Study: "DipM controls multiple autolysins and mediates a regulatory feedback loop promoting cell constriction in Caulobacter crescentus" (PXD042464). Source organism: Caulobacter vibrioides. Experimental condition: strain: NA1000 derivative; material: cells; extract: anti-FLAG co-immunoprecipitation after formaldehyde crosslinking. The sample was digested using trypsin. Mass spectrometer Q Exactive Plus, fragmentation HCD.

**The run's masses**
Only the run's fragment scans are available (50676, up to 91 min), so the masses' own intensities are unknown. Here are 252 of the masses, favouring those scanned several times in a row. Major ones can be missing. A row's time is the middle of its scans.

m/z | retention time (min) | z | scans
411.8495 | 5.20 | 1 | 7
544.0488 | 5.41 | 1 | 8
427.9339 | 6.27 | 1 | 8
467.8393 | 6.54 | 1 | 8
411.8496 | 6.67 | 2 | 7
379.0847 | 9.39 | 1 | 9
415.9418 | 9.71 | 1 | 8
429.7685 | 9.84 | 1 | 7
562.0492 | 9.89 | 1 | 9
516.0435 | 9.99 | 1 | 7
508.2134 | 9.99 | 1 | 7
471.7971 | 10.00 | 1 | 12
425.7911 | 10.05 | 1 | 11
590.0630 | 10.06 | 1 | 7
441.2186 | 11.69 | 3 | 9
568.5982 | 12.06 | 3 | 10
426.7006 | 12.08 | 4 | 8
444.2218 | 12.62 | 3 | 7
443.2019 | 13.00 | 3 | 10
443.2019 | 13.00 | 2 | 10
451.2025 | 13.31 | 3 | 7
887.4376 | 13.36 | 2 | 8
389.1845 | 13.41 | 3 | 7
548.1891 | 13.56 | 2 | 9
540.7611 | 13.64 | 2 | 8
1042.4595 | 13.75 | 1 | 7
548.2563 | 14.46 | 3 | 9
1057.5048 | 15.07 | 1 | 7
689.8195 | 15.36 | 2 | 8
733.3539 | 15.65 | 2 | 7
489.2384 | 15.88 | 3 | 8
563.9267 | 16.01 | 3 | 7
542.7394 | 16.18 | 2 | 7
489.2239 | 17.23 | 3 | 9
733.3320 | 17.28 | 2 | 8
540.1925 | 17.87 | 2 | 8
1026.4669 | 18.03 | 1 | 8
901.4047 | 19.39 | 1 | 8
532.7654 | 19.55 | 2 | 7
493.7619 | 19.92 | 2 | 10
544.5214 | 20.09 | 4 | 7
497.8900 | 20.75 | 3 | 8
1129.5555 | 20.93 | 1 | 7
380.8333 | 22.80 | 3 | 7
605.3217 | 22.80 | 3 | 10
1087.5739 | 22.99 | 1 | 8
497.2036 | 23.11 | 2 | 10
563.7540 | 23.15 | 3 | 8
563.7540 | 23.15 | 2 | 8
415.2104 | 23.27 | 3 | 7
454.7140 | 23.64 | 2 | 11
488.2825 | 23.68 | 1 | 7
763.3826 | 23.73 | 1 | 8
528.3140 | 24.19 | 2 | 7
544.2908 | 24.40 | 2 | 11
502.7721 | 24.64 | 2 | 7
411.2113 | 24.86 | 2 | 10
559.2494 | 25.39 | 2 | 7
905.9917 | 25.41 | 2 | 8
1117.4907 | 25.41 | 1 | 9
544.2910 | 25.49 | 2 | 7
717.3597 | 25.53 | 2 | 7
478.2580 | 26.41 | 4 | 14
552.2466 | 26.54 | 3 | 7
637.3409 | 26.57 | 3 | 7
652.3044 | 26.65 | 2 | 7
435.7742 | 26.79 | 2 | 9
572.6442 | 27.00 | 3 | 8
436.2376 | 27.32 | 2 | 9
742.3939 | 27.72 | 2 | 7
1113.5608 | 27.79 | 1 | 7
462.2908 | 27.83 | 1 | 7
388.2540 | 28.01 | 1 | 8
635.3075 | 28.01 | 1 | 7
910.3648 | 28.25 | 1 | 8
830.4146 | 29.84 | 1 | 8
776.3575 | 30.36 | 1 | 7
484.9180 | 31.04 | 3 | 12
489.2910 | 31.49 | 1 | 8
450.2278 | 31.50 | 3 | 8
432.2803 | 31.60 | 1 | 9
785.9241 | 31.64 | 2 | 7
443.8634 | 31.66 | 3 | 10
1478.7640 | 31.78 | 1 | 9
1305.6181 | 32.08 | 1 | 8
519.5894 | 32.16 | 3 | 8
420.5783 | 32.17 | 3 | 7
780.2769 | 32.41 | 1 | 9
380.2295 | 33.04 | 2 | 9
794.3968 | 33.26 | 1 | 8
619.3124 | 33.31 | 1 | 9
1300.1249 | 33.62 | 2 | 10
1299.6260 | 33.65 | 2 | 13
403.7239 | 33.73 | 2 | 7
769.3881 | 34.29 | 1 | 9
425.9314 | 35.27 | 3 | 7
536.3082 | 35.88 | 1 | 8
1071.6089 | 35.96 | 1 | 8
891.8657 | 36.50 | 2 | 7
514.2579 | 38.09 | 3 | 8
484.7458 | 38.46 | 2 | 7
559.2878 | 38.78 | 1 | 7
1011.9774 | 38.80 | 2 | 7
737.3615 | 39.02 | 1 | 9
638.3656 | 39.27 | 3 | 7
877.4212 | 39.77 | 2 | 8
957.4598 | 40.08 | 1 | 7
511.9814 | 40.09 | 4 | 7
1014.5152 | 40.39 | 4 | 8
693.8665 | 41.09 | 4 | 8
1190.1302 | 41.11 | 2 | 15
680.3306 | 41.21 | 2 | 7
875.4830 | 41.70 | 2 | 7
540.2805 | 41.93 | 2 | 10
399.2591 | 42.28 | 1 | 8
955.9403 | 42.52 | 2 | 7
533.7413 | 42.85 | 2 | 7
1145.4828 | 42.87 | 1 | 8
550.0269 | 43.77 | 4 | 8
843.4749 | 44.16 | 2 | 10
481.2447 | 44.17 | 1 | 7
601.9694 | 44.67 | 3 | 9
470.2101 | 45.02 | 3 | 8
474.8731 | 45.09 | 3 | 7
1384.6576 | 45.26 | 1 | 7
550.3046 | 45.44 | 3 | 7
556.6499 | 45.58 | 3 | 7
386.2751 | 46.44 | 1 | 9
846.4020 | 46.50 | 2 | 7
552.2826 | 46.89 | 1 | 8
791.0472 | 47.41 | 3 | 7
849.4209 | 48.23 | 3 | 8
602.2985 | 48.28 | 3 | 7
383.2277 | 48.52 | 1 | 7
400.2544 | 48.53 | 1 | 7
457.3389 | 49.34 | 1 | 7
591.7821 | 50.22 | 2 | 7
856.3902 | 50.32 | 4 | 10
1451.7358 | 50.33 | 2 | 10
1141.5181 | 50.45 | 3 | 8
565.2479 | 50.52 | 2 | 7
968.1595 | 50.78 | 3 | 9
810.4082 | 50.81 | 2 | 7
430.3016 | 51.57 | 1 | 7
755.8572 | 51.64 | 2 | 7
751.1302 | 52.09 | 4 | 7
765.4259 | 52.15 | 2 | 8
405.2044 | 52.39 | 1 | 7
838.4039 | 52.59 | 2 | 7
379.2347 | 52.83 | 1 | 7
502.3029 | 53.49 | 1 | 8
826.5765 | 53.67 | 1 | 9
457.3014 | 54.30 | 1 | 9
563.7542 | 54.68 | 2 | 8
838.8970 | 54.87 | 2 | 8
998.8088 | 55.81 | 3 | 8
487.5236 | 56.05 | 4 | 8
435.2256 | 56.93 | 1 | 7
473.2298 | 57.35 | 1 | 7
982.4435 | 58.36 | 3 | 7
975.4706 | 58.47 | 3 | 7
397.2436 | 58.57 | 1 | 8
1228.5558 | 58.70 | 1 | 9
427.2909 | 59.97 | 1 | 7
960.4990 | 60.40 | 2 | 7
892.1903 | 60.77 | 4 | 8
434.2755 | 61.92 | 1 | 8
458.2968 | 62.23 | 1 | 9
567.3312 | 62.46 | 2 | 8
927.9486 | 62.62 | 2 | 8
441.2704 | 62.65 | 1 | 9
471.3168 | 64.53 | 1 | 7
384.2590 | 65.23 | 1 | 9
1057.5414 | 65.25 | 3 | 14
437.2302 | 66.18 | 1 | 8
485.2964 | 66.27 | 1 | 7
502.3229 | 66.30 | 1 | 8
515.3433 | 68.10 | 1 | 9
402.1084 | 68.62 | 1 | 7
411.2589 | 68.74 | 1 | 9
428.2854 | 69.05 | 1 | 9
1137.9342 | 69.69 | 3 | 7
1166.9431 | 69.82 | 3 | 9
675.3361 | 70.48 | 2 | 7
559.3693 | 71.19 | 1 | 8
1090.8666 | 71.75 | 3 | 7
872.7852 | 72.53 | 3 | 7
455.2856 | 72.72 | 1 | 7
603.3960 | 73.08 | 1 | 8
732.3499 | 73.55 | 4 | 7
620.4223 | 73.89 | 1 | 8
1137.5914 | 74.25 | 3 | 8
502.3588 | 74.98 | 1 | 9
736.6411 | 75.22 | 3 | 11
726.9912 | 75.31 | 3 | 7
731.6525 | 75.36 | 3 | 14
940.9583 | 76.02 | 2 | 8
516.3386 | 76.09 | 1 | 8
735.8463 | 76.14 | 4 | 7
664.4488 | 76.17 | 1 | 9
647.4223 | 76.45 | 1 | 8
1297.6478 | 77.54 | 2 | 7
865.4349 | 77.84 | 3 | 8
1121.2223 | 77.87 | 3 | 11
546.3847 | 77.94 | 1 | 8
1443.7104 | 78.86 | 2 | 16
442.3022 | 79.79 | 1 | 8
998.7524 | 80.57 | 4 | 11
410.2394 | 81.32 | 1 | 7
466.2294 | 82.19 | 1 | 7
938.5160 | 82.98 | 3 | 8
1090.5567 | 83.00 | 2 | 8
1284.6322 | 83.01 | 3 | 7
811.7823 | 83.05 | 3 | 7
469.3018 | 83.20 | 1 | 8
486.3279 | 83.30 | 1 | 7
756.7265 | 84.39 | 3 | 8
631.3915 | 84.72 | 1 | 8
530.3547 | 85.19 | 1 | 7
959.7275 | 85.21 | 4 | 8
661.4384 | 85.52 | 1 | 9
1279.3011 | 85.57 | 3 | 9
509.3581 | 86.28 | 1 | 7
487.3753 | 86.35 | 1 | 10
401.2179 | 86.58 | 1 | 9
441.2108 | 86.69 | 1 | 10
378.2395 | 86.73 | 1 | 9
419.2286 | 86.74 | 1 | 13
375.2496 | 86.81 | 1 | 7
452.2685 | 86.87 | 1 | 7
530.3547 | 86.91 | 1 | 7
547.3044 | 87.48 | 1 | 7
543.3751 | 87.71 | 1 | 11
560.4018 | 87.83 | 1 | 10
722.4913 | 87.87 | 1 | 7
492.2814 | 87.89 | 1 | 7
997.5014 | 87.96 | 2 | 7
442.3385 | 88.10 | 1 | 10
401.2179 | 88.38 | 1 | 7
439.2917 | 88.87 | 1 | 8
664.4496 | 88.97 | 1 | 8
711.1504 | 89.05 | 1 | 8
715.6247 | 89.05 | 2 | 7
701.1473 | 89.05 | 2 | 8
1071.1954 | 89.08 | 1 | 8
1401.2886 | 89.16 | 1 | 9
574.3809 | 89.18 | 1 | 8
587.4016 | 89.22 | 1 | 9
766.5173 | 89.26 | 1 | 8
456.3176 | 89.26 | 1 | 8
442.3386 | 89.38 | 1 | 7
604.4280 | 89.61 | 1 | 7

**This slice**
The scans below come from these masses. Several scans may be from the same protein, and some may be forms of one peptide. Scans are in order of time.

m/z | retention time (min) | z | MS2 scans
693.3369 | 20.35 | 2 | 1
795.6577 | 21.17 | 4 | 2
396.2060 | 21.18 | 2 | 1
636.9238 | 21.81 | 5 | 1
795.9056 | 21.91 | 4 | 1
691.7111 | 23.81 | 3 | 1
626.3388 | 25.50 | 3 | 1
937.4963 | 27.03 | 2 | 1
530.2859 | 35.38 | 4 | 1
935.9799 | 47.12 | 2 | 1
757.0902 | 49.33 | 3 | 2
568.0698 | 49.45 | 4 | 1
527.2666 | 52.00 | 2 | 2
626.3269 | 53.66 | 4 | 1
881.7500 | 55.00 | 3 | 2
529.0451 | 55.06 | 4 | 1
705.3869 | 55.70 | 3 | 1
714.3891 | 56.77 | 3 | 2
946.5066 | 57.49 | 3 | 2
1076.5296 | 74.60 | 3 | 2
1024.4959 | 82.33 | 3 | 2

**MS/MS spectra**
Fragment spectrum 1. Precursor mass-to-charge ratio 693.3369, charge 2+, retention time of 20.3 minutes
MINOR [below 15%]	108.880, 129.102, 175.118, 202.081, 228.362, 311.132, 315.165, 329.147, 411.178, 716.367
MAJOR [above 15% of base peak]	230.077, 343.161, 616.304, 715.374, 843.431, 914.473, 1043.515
Candidates:
#1 NDIEAQVPEGTGR: 99%
Assigned peaks:
616.304  y6
230.077  b2
1043.515  y10
343.161  b3
914.473  y9
715.374  y7
843.431  y8
315.165  a3
202.081  a2
329.147  int EAQ
175.118  y1

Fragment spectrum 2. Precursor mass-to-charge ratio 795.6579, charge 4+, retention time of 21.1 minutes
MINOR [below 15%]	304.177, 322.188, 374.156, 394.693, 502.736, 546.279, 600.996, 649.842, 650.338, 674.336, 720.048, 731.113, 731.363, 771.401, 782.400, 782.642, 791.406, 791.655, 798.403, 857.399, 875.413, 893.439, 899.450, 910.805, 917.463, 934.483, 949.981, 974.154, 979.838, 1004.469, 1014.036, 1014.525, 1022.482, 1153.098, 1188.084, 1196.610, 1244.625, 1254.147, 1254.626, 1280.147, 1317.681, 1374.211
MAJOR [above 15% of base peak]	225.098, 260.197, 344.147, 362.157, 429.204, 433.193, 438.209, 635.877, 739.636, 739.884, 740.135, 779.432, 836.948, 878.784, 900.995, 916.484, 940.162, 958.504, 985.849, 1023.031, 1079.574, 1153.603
Candidates:
#1 SHHALGANSFIEDKDTGELRRPHHVDLK: 99%
Assigned peaks:
225.098  b2
1023.031  y17++
985.849  y26+++
260.197  y2
1079.574  y18++
344.147  b3-H2O
362.157  b3
779.432  y13++
739.884  y26++++ isotope
900.995  y15++
438.209  b9++
878.784  y23+++
740.135  y26++++ 2nd isotope
958.504  y16++
433.193  b4
1153.603  y19++ isotope
739.636  y26++++
429.204  b9-H2O++
940.162  y25+++
635.877  y10++
916.484  y24+++
836.948  y14++
791.406  parent-NH3++++
1374.211  y24++
1014.525  y17-NH3++
546.279  b5
1317.681  y23++
394.693  b8++
974.154  b26+++
875.413  b9
1022.482  b10
502.736  b10-H2O++
791.655  parent-NH3++++ isotope
1280.147  y22-H2O++
1014.036  y17-H2O++
1196.610  y20++
600.996  y15+++
720.048  y18+++
1153.098  y19++
857.399  b9-H2O
1004.469  b10-H2O
674.336  b7
1244.625  y21-H2O++
322.188  int HAL

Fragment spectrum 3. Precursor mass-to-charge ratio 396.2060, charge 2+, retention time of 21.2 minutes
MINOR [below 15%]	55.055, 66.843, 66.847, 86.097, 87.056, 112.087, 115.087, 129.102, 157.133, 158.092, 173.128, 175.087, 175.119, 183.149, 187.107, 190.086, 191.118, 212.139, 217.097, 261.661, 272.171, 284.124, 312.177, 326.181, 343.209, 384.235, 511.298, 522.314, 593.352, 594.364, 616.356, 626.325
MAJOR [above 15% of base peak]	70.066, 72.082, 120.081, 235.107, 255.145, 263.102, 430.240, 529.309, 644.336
Candidates:
#1 FDVSAPR: 99%
Assigned peaks:
120.081  F immonium
430.240  y4
72.082  V immonium
529.309  y5
263.102  b2
70.066  P immonium
235.107  a2
644.336  y6
255.145  y2-NH3
175.119  y1
343.209  y3
272.171  y2
187.107  int VS
326.181  y3-NH3
112.087  R-NH3 immonium
158.092  y1-NH3
626.325  y6-H2O
511.298  y5-H2O

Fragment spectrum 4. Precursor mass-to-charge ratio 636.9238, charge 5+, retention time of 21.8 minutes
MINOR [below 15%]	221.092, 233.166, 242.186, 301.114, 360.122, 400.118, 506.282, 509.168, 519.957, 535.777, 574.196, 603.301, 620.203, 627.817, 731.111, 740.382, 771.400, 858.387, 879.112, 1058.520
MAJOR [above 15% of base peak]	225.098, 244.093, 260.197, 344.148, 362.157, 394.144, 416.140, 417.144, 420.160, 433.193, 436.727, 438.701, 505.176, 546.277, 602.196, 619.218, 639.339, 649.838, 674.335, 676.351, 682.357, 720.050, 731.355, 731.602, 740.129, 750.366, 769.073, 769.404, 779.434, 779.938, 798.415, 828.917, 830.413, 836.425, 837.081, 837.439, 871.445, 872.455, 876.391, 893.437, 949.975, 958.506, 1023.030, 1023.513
Compared with scan 2, this peptide measures about 0.98 Da heavier. Recurring here: scan 2's b4, b5, b7, y2, y13++, y16++, y17++ and y18+++. Moved by the same mass, divided by the ion's charge: scan 2's b9 to 876.391, b9++ to 438.701, y23+++ to 879.112.
Candidates:
#1 SHHALGAN[Deamidated]SFIEDKDTGELRRPHHVDLK: 80%
#2 something else: 20%
Assigned peaks:
260.197  y2
225.098  b2
682.357  y17+++
769.404  y19+++ isotope
244.093  int GAN[Deamidated]
433.193  b4
362.157  b3
720.050  y18+++
344.148  b3-H2O
1023.030  y17++
836.425  y21+++
546.277  b5
639.339  y16+++
674.335  b7
769.073  y19+++
438.701  b9++
779.938  y13++ isotope
779.434  y13++
958.506  y16++
876.391  b9
879.112  y23+++
858.387  b9-H2O
603.301  b6
242.186  y2-H2O
519.957  y13+++

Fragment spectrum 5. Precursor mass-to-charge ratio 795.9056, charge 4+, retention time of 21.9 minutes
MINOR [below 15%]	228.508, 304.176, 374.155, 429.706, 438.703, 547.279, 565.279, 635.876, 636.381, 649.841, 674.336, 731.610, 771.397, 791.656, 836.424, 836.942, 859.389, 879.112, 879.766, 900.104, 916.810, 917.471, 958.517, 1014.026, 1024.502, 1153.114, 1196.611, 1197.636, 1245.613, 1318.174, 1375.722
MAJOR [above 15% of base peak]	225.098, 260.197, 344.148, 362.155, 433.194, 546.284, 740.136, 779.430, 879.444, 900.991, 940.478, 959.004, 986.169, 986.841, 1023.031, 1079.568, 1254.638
Relative to scan 2, the neutral mass is about 0.99 Da heavier. Shared peaks include that scan's y13++, y14++, y15++, y16++, y17++, y18++, y19++ and y20++. Shifted by that mass, divided by the ion's charge: scan 2's b9++ to 438.703, y23++ to 1318.174, y23+++ to 879.112, y24+++ to 916.810, y25+++ to 940.478.
Candidates:
#1 SHHALGAN[Deamidated]SFIEDKDTGELRRPHHVDLK: 85%
#2 SHHALGANSFIEDKDTGELRRPHHVDLK as its M+1 isotope: 10%
Either deamidation, or the instrument picked a heavier isotope.
Assigned peaks for the leading candidate:
225.098  b2
260.197  y2
344.148  b3-H2O
1023.031  y17++
986.169  y26+++
362.155  b3
779.430  y13++
900.991  y15++
1079.568  y18++
879.444  y23+++ isotope
433.194  b4
940.478  y25+++
546.284  b5
836.942  y14++
836.424  y21+++
1196.611  y20++
879.112  y23+++
1245.613  y21-NH3++
636.381  y10++ isotope
958.517  y16++
635.876  y10++
1318.174  y23++
1153.114  y19++
916.810  y24+++
1014.026  y17-H2O++
674.336  b7
791.656  parent-NH3++++
438.703  b9++

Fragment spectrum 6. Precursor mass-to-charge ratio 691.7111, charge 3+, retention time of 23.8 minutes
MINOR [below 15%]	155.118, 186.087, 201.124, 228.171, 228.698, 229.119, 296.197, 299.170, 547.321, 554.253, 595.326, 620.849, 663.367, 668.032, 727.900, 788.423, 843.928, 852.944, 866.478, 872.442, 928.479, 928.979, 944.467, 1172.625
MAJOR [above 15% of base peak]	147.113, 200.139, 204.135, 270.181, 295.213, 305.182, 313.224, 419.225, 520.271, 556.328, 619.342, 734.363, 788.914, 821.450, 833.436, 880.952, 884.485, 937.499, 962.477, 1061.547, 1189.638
Candidates:
#1 AKIGQGETVKVEVDVTNTGK: 99%
Assigned peaks:
200.139  b2
880.952  y17++
937.499  y18++
962.477  y9
1061.547  y10
734.363  y7
833.436  y8
313.224  b3
520.271  y5
204.135  y2
619.342  y6
884.485  b9
295.213  b3-H2O
305.182  y3
1189.638  y11
556.328  b11++
147.113  y1
419.225  y4
928.979  y18-NH3++
620.849  b12++
228.171  int VK
944.467  y9-H2O
186.087  int GQ
872.442  y17-NH3++
201.124  int TV
1172.625  y11-NH3
788.423  y15++
595.326  y11++
727.900  b14++
843.928  y16-NH3++
668.032  y19+++
866.478  b9-H2O
296.197  b3-NH3
229.119  int VE
547.321  b11-H2O++
299.170  int IGQ

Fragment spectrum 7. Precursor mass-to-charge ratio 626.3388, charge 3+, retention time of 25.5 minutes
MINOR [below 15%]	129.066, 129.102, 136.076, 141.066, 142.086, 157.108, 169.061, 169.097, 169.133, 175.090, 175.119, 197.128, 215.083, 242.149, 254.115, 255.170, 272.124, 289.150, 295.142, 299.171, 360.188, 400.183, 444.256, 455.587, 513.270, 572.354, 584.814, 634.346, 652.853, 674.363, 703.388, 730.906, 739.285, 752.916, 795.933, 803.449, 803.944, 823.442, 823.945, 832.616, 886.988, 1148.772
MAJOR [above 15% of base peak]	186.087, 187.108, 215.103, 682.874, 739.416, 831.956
Candidates:
#1 DVGQLPVYYNRKPTAR: 99%
Assigned peaks:
682.874  y11++
187.108  a2
831.956  y14++
215.103  b2
739.416  y12++
186.087  int GQ
674.363  y11-NH3++
823.945  y14-NH3++ isotope
175.119  y1
169.133  int PV-CO
400.183  b4
823.442  y14-NH3++
803.944  y13++ isotope
584.814  y9++
803.449  y13++
272.124  b3
299.171  int GQL
634.346  y10++
730.906  y12-NH3++
513.270  b5
572.354  y5
197.128  int PV
136.076  Y immonium
444.256  y4
254.115  b3-H2O
242.149  int QL
157.108  y1-H2O

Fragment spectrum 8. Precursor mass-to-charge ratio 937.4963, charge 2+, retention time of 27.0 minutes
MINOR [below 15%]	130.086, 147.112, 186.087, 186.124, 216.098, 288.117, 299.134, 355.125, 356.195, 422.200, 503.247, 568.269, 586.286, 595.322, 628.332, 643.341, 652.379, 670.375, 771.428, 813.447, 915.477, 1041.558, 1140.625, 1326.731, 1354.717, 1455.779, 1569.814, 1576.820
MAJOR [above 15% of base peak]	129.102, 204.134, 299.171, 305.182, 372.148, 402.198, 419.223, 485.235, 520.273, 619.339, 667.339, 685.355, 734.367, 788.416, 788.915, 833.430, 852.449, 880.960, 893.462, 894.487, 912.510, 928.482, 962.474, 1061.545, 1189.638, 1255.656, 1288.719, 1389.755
Against scan 6, this peptide measures about 199.13 Da lighter. Shared peaks include that scan's y7, y8, y9, y10, y11, y11++, y15++ and y17++. Moved by the same mass, divided by the ion's charge: that scan's b9 to 685.355 (b7 here), b14++ to 628.332 (b12++ here).
Candidates:
#1 IGQGETVKVEVDVTNTGK: 99%
Assigned peaks:
1189.638  y11
204.134  y2
305.182  y3
1061.545  y10
520.273  y5
928.482  parent-H2O++
962.474  y9
619.339  y6
880.960  y17++
734.367  y7
129.102  y1-H2O
912.510  b9
419.223  y4
667.339  b7-H2O
1255.656  b12
1288.719  y12
1389.755  y13
485.235  b5
299.171  b3
833.430  y8
402.198  y4-NH3
788.915  y15++ isotope
372.148  int GQGE
852.449  y16++
788.416  y15++
685.355  b7
216.098  int TN
1041.558  b10
586.286  b6
186.087  int GQ
1354.717  b13
1140.625  b11
147.112  y1
813.447  b8
568.269  b6-H2O
288.117  int GET
1569.814  b15
1326.731  a13
1455.779  b14
628.332  b12++
503.247  y5-NH3
595.322  y11++
186.124  y2-H2O
130.086  y1-NH3
356.195  b4

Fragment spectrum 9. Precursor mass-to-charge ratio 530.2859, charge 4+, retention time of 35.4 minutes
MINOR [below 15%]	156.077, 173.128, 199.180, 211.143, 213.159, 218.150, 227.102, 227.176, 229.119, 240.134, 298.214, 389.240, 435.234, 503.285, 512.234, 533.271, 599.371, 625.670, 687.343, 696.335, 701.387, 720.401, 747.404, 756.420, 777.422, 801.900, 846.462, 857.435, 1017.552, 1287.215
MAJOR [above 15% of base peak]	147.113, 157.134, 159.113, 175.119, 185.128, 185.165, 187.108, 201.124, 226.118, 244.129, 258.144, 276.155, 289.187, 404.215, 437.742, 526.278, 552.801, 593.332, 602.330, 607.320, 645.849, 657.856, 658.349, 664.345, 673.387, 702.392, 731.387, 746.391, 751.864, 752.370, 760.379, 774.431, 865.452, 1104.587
Candidates:
#1 KDLGDKFEDRPFAPIIEK: 90%
Assigned peaks:
147.113  y1
258.144  y2-H2O
760.379  b13++
657.856  y11++
226.118  b2-H2O
276.155  y2
752.370  b13-NH3++ isotope
865.452  b15++
731.387  y12++
244.129  b2
751.864  b13-NH3++
593.332  y10++
389.240  y3
227.102  b2-NH3
512.234  b5-NH3
625.670  y16+++
599.371  y5
Probable co-eluting peptide: ALLSVSDKTGLVDAAK/3 at m/z 529.97, with b2 185.128, y2 218.150, y3 289.187, b3 298.214, y4 404.215, y5 503.285, y7 673.387, y8 774.431, y10 1017.552, y11 1104.587

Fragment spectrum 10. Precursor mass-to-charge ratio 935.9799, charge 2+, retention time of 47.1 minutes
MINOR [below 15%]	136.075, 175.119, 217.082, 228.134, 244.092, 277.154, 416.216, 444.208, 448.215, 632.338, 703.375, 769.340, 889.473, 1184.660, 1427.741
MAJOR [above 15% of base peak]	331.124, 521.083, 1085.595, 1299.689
Candidates:
#1 SENLQDVPVSVAAISGER: 99%
Assigned peaks:
1085.595  y11
331.124  b3
1299.689  y13
1427.741  y14
444.208  b4
217.082  b2
769.340  b7-NH3
1184.660  y12
448.215  y4
703.375  y7
416.216  a4
228.134  int NL
175.119  y1
889.473  y9
632.338  y6
244.092  int EN

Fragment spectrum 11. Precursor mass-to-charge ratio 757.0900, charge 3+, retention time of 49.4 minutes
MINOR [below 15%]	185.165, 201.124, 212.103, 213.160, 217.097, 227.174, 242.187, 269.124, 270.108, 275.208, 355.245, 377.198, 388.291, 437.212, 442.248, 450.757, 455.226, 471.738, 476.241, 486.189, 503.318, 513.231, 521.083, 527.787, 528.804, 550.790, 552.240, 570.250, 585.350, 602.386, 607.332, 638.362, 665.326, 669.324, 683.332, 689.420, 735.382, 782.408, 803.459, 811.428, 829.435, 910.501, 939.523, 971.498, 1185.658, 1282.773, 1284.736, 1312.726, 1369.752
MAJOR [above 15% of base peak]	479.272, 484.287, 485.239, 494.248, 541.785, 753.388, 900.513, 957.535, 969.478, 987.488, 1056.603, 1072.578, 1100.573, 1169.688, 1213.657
Candidates:
#1 RVVEPGDFSILVGPNSVDLKK: 99%
Assigned peaks:
957.535  y9
1100.573  b10
969.478  b9-H2O
1056.603  y10
987.488  b9
753.388  b7
900.513  y8
485.239  b9-H2O++
1213.657  b11
484.287  b4
1169.688  y11
541.785  b10-H2O++
479.272  y9++
494.248  b9++
1072.578  a10
450.757  y8++
503.318  y4
388.291  y3
1312.726  b12
528.804  y10++
1369.752  b13
270.108  int PGD
185.165  int LV-CO
689.420  y6
377.198  b7++
275.208  y2
513.231  int PNSVD
803.459  y7
1185.658  a11
355.245  b3
939.523  y9-H2O
607.332  b11++
1284.736  a12
212.103  int PN
550.790  b10++
213.160  int LV
638.362  b6
585.350  y11++
602.386  y5
1282.773  y12
782.408  b15-NH3++
227.174  int IL
735.382  b7-H2O
242.187  int LK
201.124  int SI
442.248  y8-NH3++
269.124  int GPN

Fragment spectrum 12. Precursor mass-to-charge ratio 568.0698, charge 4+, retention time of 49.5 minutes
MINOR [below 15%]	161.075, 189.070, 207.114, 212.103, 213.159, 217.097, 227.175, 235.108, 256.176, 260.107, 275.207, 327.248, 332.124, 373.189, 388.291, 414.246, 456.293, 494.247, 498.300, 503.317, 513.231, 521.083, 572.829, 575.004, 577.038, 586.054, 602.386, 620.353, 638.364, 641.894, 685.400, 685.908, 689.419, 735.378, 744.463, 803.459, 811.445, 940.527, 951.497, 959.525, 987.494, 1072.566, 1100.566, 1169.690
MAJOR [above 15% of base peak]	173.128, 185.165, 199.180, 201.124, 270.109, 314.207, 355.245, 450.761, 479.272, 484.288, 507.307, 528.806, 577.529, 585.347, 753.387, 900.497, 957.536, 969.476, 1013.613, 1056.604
The same neutral mass as scan 11, in a different charge state and at about the same time. Shared peaks include that scan's y7, y8++, y9, y9++, y10, y10++, y11 and y11++.
Candidates:
#1 RVVEPGDFSILVGPNSVDLKK: 99%
Assigned peaks:
484.288  b4
753.387  b7
957.536  y9
479.272  y9++
270.109  int PGD
528.806  y10++
1056.604  y10
450.761  y8++
201.124  int SI
185.165  int LV-CO
355.245  b3
969.476  b9-H2O
173.128  int SI-CO
585.347  y11++
314.207  int SIL
199.180  int IL-CO
987.494  b9
638.364  b6
456.293  a4
227.175  int IL
235.108  int FS
503.317  y4
388.291  y3
689.419  y6
1169.690  y11
803.459  y7
602.386  y5
212.103  int PN
213.159  int LV
1100.566  b10
327.248  a3
735.378  b7-H2O
256.176  b2
207.114  int FS-CO
685.908  y13++ isotope
641.894  y12++
494.247  b9++
685.400  y13++
513.231  int PNSVD
620.353  b6-H2O
275.207  y2
217.097  int FS-H2O

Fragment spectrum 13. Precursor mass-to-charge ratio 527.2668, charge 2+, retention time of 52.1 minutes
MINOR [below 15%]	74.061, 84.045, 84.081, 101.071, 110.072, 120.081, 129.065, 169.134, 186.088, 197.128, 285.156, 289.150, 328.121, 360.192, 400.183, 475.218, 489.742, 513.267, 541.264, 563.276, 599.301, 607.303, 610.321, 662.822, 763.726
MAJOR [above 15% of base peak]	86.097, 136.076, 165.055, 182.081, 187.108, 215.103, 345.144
Relative to scan 7, the neutral mass is about 823.48 Da lighter. The peaks in common include scan 7's b2, b4 and b5.
Candidates:
#1 DVGQLPVYY: 99%
Assigned peaks:
136.076  Y immonium
182.081  y1
187.108  a2
86.097  L/I immonium
215.103  b2
345.144  y2
197.128  int PV
400.183  b4
169.134  int PV-CO
513.267  b5
101.071  Q immonium
186.088  int GQ
360.192  int PVY
84.045  Q-NH3 immonium
610.321  b6
541.264  y4
285.156  int VGQ

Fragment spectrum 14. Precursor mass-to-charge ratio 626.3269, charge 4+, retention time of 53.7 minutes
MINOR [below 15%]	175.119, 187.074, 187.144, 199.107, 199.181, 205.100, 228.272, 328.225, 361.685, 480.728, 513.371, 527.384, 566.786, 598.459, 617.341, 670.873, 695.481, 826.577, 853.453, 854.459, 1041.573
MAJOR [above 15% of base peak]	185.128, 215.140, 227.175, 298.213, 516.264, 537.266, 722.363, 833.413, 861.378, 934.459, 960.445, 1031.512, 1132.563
Candidates:
#1 MTQDKADAVLALITPTTDYAHVK: 90%
Assigned peaks:
1031.512  y9
516.264  y9++
861.378  b8
960.445  b9
1132.563  y10
833.413  y7
934.459  y8
185.128  int LA
537.266  b10++
298.213  int LAL
215.140  int IT
227.175  int LI
566.786  y10++
199.107  int TP
617.341  y5
199.181  int LI-CO
480.728  b9++
670.873  y12-H2O++
205.100  a2
187.144  int IT-CO
328.225  int LIT

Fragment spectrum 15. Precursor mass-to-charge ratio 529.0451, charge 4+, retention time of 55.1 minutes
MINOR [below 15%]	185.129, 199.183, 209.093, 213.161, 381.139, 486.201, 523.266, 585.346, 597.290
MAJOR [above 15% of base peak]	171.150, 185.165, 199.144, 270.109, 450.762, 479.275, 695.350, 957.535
Against scan 11, this peptide measures about 156.10 Da lighter. The peaks in common include that scan's y8++, y9, y9++ and y11++. Shifted by that mass: that scan's b3 to 199.144 (b2 here), b7 to 597.290 (b6 here).
Candidates:
#1 VVEPGDFSILVGPNSVDLKK: 90%
Assigned peaks:
479.275  y9++
957.535  y9
450.762  y8++
171.150  a2
185.165  int LV-CO
199.144  b2
270.109  int PGD
585.346  y11++
213.161  int LV
597.290  b6

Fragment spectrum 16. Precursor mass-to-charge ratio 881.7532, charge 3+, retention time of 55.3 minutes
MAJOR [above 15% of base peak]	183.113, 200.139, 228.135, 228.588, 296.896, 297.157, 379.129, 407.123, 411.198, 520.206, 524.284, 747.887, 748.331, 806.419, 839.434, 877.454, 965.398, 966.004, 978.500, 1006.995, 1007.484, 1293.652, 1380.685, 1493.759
Candidates: unidentified

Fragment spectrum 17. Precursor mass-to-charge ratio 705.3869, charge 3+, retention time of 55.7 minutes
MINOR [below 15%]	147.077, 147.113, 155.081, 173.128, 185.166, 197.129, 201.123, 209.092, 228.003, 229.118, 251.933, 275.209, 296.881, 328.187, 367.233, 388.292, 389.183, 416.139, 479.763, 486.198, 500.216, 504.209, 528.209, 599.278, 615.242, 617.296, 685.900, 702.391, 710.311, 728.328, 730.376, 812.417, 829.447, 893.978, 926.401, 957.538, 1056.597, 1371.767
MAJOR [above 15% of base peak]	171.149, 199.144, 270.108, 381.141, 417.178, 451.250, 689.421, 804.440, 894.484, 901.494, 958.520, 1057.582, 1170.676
Compared with scan 15, this peptide measures about 0.99 Da heavier. Shared peaks include that scan's b2. Moved by the same mass, divided by the ion's charge: scan 15's y8++ to 451.250, y9 to 958.520, y9++ to 479.763.
Candidates:
#1 VVEPGDFSILVGPN[Deamidated]SVDLKK: 98%
Assigned peaks:
171.149  a2
199.144  b2
958.520  y9
1057.582  y10
270.108  int PGD
1170.676  y11
804.440  y7
901.494  y8
451.250  y8++
894.484  y17++ isotope
417.178  int PGDF
689.421  y6
367.233  int LVGP
617.296  int PGDFSI
479.763  y9++
893.978  y17++
504.209  int PGDFS
229.118  int VE
388.292  y3
147.113  y1
685.900  y13++
201.123  int SI
155.081  int PG
328.187  b3
173.128  int SI-CO
275.209  y2

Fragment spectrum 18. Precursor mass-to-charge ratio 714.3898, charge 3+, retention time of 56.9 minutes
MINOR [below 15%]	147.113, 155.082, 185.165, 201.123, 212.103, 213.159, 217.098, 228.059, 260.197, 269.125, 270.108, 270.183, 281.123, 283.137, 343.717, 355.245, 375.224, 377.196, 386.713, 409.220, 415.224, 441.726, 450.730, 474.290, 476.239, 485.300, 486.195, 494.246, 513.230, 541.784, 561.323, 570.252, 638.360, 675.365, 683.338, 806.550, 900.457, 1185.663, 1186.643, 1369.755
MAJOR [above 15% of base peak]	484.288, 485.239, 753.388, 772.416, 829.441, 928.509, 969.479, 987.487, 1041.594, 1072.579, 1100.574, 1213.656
Against scan 11, this peptide measures about 128.10 Da lighter. The peaks in common include scan 11's b6, b7, b7++, b9, b9++, b10, b11 and b13. Moved by the same mass: that scan's y2 to 147.113 (y1 here), y3 to 260.197 (y2 here), y4 to 375.224 (y3 here), y5 to 474.290 (y4 here), y6 to 561.323 (y5 here).
Candidates:
#1 RVVEPGDFSILVGPNSVDLK: 99%
Assigned peaks:
829.441  y8
1100.574  b10
969.479  b9-H2O
753.388  b7
928.509  y9
772.416  y7
987.487  b9
484.288  b4
485.239  b9-H2O++
1041.594  y10
1072.579  a10
1213.656  b11
260.197  y2
494.246  b9++
375.224  y3
270.108  int PGD
541.784  b10-H2O++
185.165  int LV-CO
900.457  b8
386.713  y7++
513.230  int PNSVD
561.323  y5
377.196  b7++
147.113  y1
450.730  b8++
213.159  int LV
355.245  b3
201.123  int SI
675.365  y6
474.290  y4
1369.755  b13
638.360  b6
415.224  y8++
1185.663  a11
212.103  int PN
269.125  int GPN
441.726  b8-H2O++
270.183  int LVG
155.082  int PG

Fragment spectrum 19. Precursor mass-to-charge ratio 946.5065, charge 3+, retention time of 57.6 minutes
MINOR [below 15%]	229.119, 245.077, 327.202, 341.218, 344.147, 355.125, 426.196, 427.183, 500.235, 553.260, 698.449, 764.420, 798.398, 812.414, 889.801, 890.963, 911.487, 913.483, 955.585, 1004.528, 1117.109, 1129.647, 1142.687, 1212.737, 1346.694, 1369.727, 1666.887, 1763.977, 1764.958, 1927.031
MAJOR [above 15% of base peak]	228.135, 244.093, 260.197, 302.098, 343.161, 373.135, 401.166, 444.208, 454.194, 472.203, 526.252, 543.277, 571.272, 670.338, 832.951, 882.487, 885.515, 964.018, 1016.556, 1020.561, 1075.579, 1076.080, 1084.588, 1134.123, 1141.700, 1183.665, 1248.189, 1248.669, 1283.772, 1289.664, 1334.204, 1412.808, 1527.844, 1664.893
Candidates:
#1 VAGDEVVQLYVHDEAASVTRPVLELK: 99%
Assigned peaks:
1134.123  y20++
964.018  y17++
1084.588  y19++
472.203  b5
571.272  b6
832.951  y15++
1076.080  y19-NH3++
1020.561  y18++
260.197  y2
882.487  y16++
1334.204  y24++
1664.893  y15
343.161  b4
1183.665  y21++
401.166  int GDEV
373.135  int AGDE
444.208  a5
454.194  b5-H2O
1527.844  y14
302.098  int GDE
543.277  a6
1141.700  y10
244.093  int AGD
1412.808  y13
1075.579  y19-H2O++
1289.664  b24++
228.135  b3
1283.772  y12
670.338  b7
1248.189  y22++
1212.737  y11
1369.727  y25++
553.260  b6-H2O
1763.977  y16
698.449  y6
889.801  y24+++
911.487  b9
913.483  y25+++
245.077  int DE
344.147  int DEV
798.398  b8
955.585  y8
229.119  int EV
341.218  y6-NH3++
327.202  int VVQ
764.420  y14++
1927.031  y17

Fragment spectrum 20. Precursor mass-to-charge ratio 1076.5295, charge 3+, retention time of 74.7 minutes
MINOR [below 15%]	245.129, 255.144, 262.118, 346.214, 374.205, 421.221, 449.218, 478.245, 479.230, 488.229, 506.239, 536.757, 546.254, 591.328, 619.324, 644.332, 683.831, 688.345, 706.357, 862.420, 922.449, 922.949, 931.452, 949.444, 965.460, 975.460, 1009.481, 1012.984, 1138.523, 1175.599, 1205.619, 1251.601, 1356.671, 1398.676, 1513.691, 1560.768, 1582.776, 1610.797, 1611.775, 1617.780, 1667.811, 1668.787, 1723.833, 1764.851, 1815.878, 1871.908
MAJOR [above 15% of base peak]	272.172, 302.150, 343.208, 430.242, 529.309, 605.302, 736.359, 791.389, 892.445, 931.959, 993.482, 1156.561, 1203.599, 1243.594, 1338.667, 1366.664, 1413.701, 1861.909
Against scan 3, the neutral mass is about 2436.17 Da heavier. The peaks in common include scan 3's y2, y3, y4, y5 and y6.
Candidates:
#1 RGYLDGETTPLYPFGFGLSYTTFDVSAPR: 99%
Assigned peaks:
1366.664  b12
993.482  b9
1243.594  y11
1203.599  b11
1861.909  y17
1156.561  y10
1413.701  y13
529.309  y5
1338.667  y12-H2O
302.150  int PFG
892.445  y8
272.172  y2
791.389  y7
931.959  y17++ isotope
605.302  b5
343.208  y3
430.242  y4
975.460  b9-H2O
1617.780  y15
644.332  y6
931.452  y17++
1560.768  y14
488.229  b9-H2O++
619.324  int PFGFGL
1175.599  a11
1356.671  y12
245.129  int PF
506.239  int PFGFG
1012.984  y18++
449.218  int PFGF
536.757  b10-H2O++
255.144  y2-NH3
374.205  int PLY
1610.797  b14
1667.811  b15
1764.851  y16
922.949  y17-NH3++
1871.908  b17
683.831  b12++
922.449  y17-H2O++
262.118  int GFG

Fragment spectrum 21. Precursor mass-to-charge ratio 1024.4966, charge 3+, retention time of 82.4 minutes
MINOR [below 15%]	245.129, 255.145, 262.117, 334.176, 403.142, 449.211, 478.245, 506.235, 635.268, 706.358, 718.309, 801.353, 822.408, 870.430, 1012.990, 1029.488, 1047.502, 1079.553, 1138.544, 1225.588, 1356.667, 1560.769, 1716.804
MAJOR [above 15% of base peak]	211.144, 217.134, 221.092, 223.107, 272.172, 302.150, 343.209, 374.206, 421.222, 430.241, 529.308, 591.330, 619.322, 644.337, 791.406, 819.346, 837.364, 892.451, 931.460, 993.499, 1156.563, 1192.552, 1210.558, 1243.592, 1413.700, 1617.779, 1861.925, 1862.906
Compared with scan 20, this peptide measures about 156.10 Da lighter. Recurring here: scan 20's y11, y12, y13, y14, y15, y17, y17++ and y18++. Moved by the same mass: that scan's b9 to 837.364 (b8 here), b11 to 1047.502 (b10 here), b12 to 1210.558 (b11 here).
Candidates:
#1 GYLDGETTPLYPFGFGLSYTTFDVSAPR: 99%
Assigned peaks:
1243.592  y11
993.499  y9
1156.563  y10
791.406  y7
343.209  y3
892.451  y8
272.172  y2
529.308  y5
430.241  y4
644.337  y6
1413.700  y13
1861.925  y17
211.144  int PL
819.346  b8-H2O
302.150  int PFG
1210.558  b11
931.460  y17++
1617.779  y15
1192.552  b11-H2O
217.134  int PF-CO
619.322  int PFGFGL
221.092  b2
374.206  int PLY
837.364  b8
1560.769  y14
255.145  y2-NH3
245.129  int PF
635.268  b6
1047.502  b10
1356.667  y12
334.176  b3
262.117  int GFG
1012.990  y18++
1225.588  y11-H2O
1029.488  b10-H2O
1138.544  y10-H2O
718.309  b7-H2O
403.142  int DGET

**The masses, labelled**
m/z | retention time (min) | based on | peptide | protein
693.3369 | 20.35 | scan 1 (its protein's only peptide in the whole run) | NDIEAQVPEGTGR | precorrin-2 dehydrogenase (A0A0H3C2J6) (rests on one peptide)
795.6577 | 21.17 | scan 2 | SHHALGANSFIEDKDTGELRRPHHVDLK | rpmF
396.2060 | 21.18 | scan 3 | FDVSAPR | beta-glucosidase (A0A0H3CBJ4)
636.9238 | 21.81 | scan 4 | SHHALGAN[Deamidated]SFIEDKDTGELRRPHHVDLK (uncertain) | rpmF, if the peptide is right
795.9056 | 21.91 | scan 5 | SHHALGAN[Deamidated]SFIEDKDTGELRRPHHVDLK | rpmF
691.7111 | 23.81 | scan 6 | AKIGQGETVKVEVDVTNTGK | beta-glucosidase (A0A0H3CBJ4)
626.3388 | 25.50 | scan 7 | DVGQLPVYYNRKPTAR | beta-glucosidase (A0A0H3CBJ4)
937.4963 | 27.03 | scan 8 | IGQGETVKVEVDVTNTGK | beta-glucosidase (A0A0H3CBJ4)
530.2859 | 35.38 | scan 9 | KDLGDKFEDRPFAPIIEK | Multifunctional fatty acid oxidation complex subunit alpha FadJ (A0A0H3C4F3)
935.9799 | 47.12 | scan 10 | SENLQDVPVSVAAISGER | TonB-dependent receptor (A0A0H3C9P0)
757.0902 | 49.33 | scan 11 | RVVEPGDFSILVGPNSVDLKK | beta-glucosidase (A0A0H3CBJ4)
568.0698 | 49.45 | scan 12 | RVVEPGDFSILVGPNSVDLKK | beta-glucosidase (A0A0H3CBJ4)
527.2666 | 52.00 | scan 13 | DVGQLPVYY | beta-glucosidase (A0A0H3CBJ4)
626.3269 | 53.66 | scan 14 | MTQDKADAVLALITPTTDYAHVK | Multifunctional fatty acid oxidation complex subunit alpha FadJ (A0A0H3C4F3)
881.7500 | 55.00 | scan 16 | unlabelled | -
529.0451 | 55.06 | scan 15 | VVEPGDFSILVGPNSVDLKK | beta-glucosidase (A0A0H3CBJ4)
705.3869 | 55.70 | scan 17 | VVEPGDFSILVGPN[Deamidated]SVDLKK | beta-glucosidase (A0A0H3CBJ4)
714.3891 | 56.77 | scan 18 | RVVEPGDFSILVGPNSVDLK | beta-glucosidase (A0A0H3CBJ4)
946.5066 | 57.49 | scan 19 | VAGDEVVQLYVHDEAASVTRPVLELK | beta-glucosidase (A0A0H3CBJ4)
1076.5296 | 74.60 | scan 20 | RGYLDGETTPLYPFGFGLSYTTFDVSAPR | beta-glucosidase (A0A0H3CBJ4)
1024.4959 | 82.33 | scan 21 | GYLDGETTPLYPFGFGLSYTTFDVSAPR | beta-glucosidase (A0A0H3CBJ4)

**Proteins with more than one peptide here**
- Scans 3, 6, 7, 8, 11, 12, 13, 15, 17, 18, 19, 20 and 21: 11 peptides of beta-glucosidase (CCNA_03149, A0A0H3CBJ4). These scans cover residues 654-698, 702-747 and 780-800 of its 806 residues.
- Scans 9 and 14: 2 peptides of Multifunctional fatty acid oxidation complex subunit alpha FadJ (CCNA_00074, A0A0H3C4F3). These scans cover residues 379-401 and 567-584 of its 733 residues.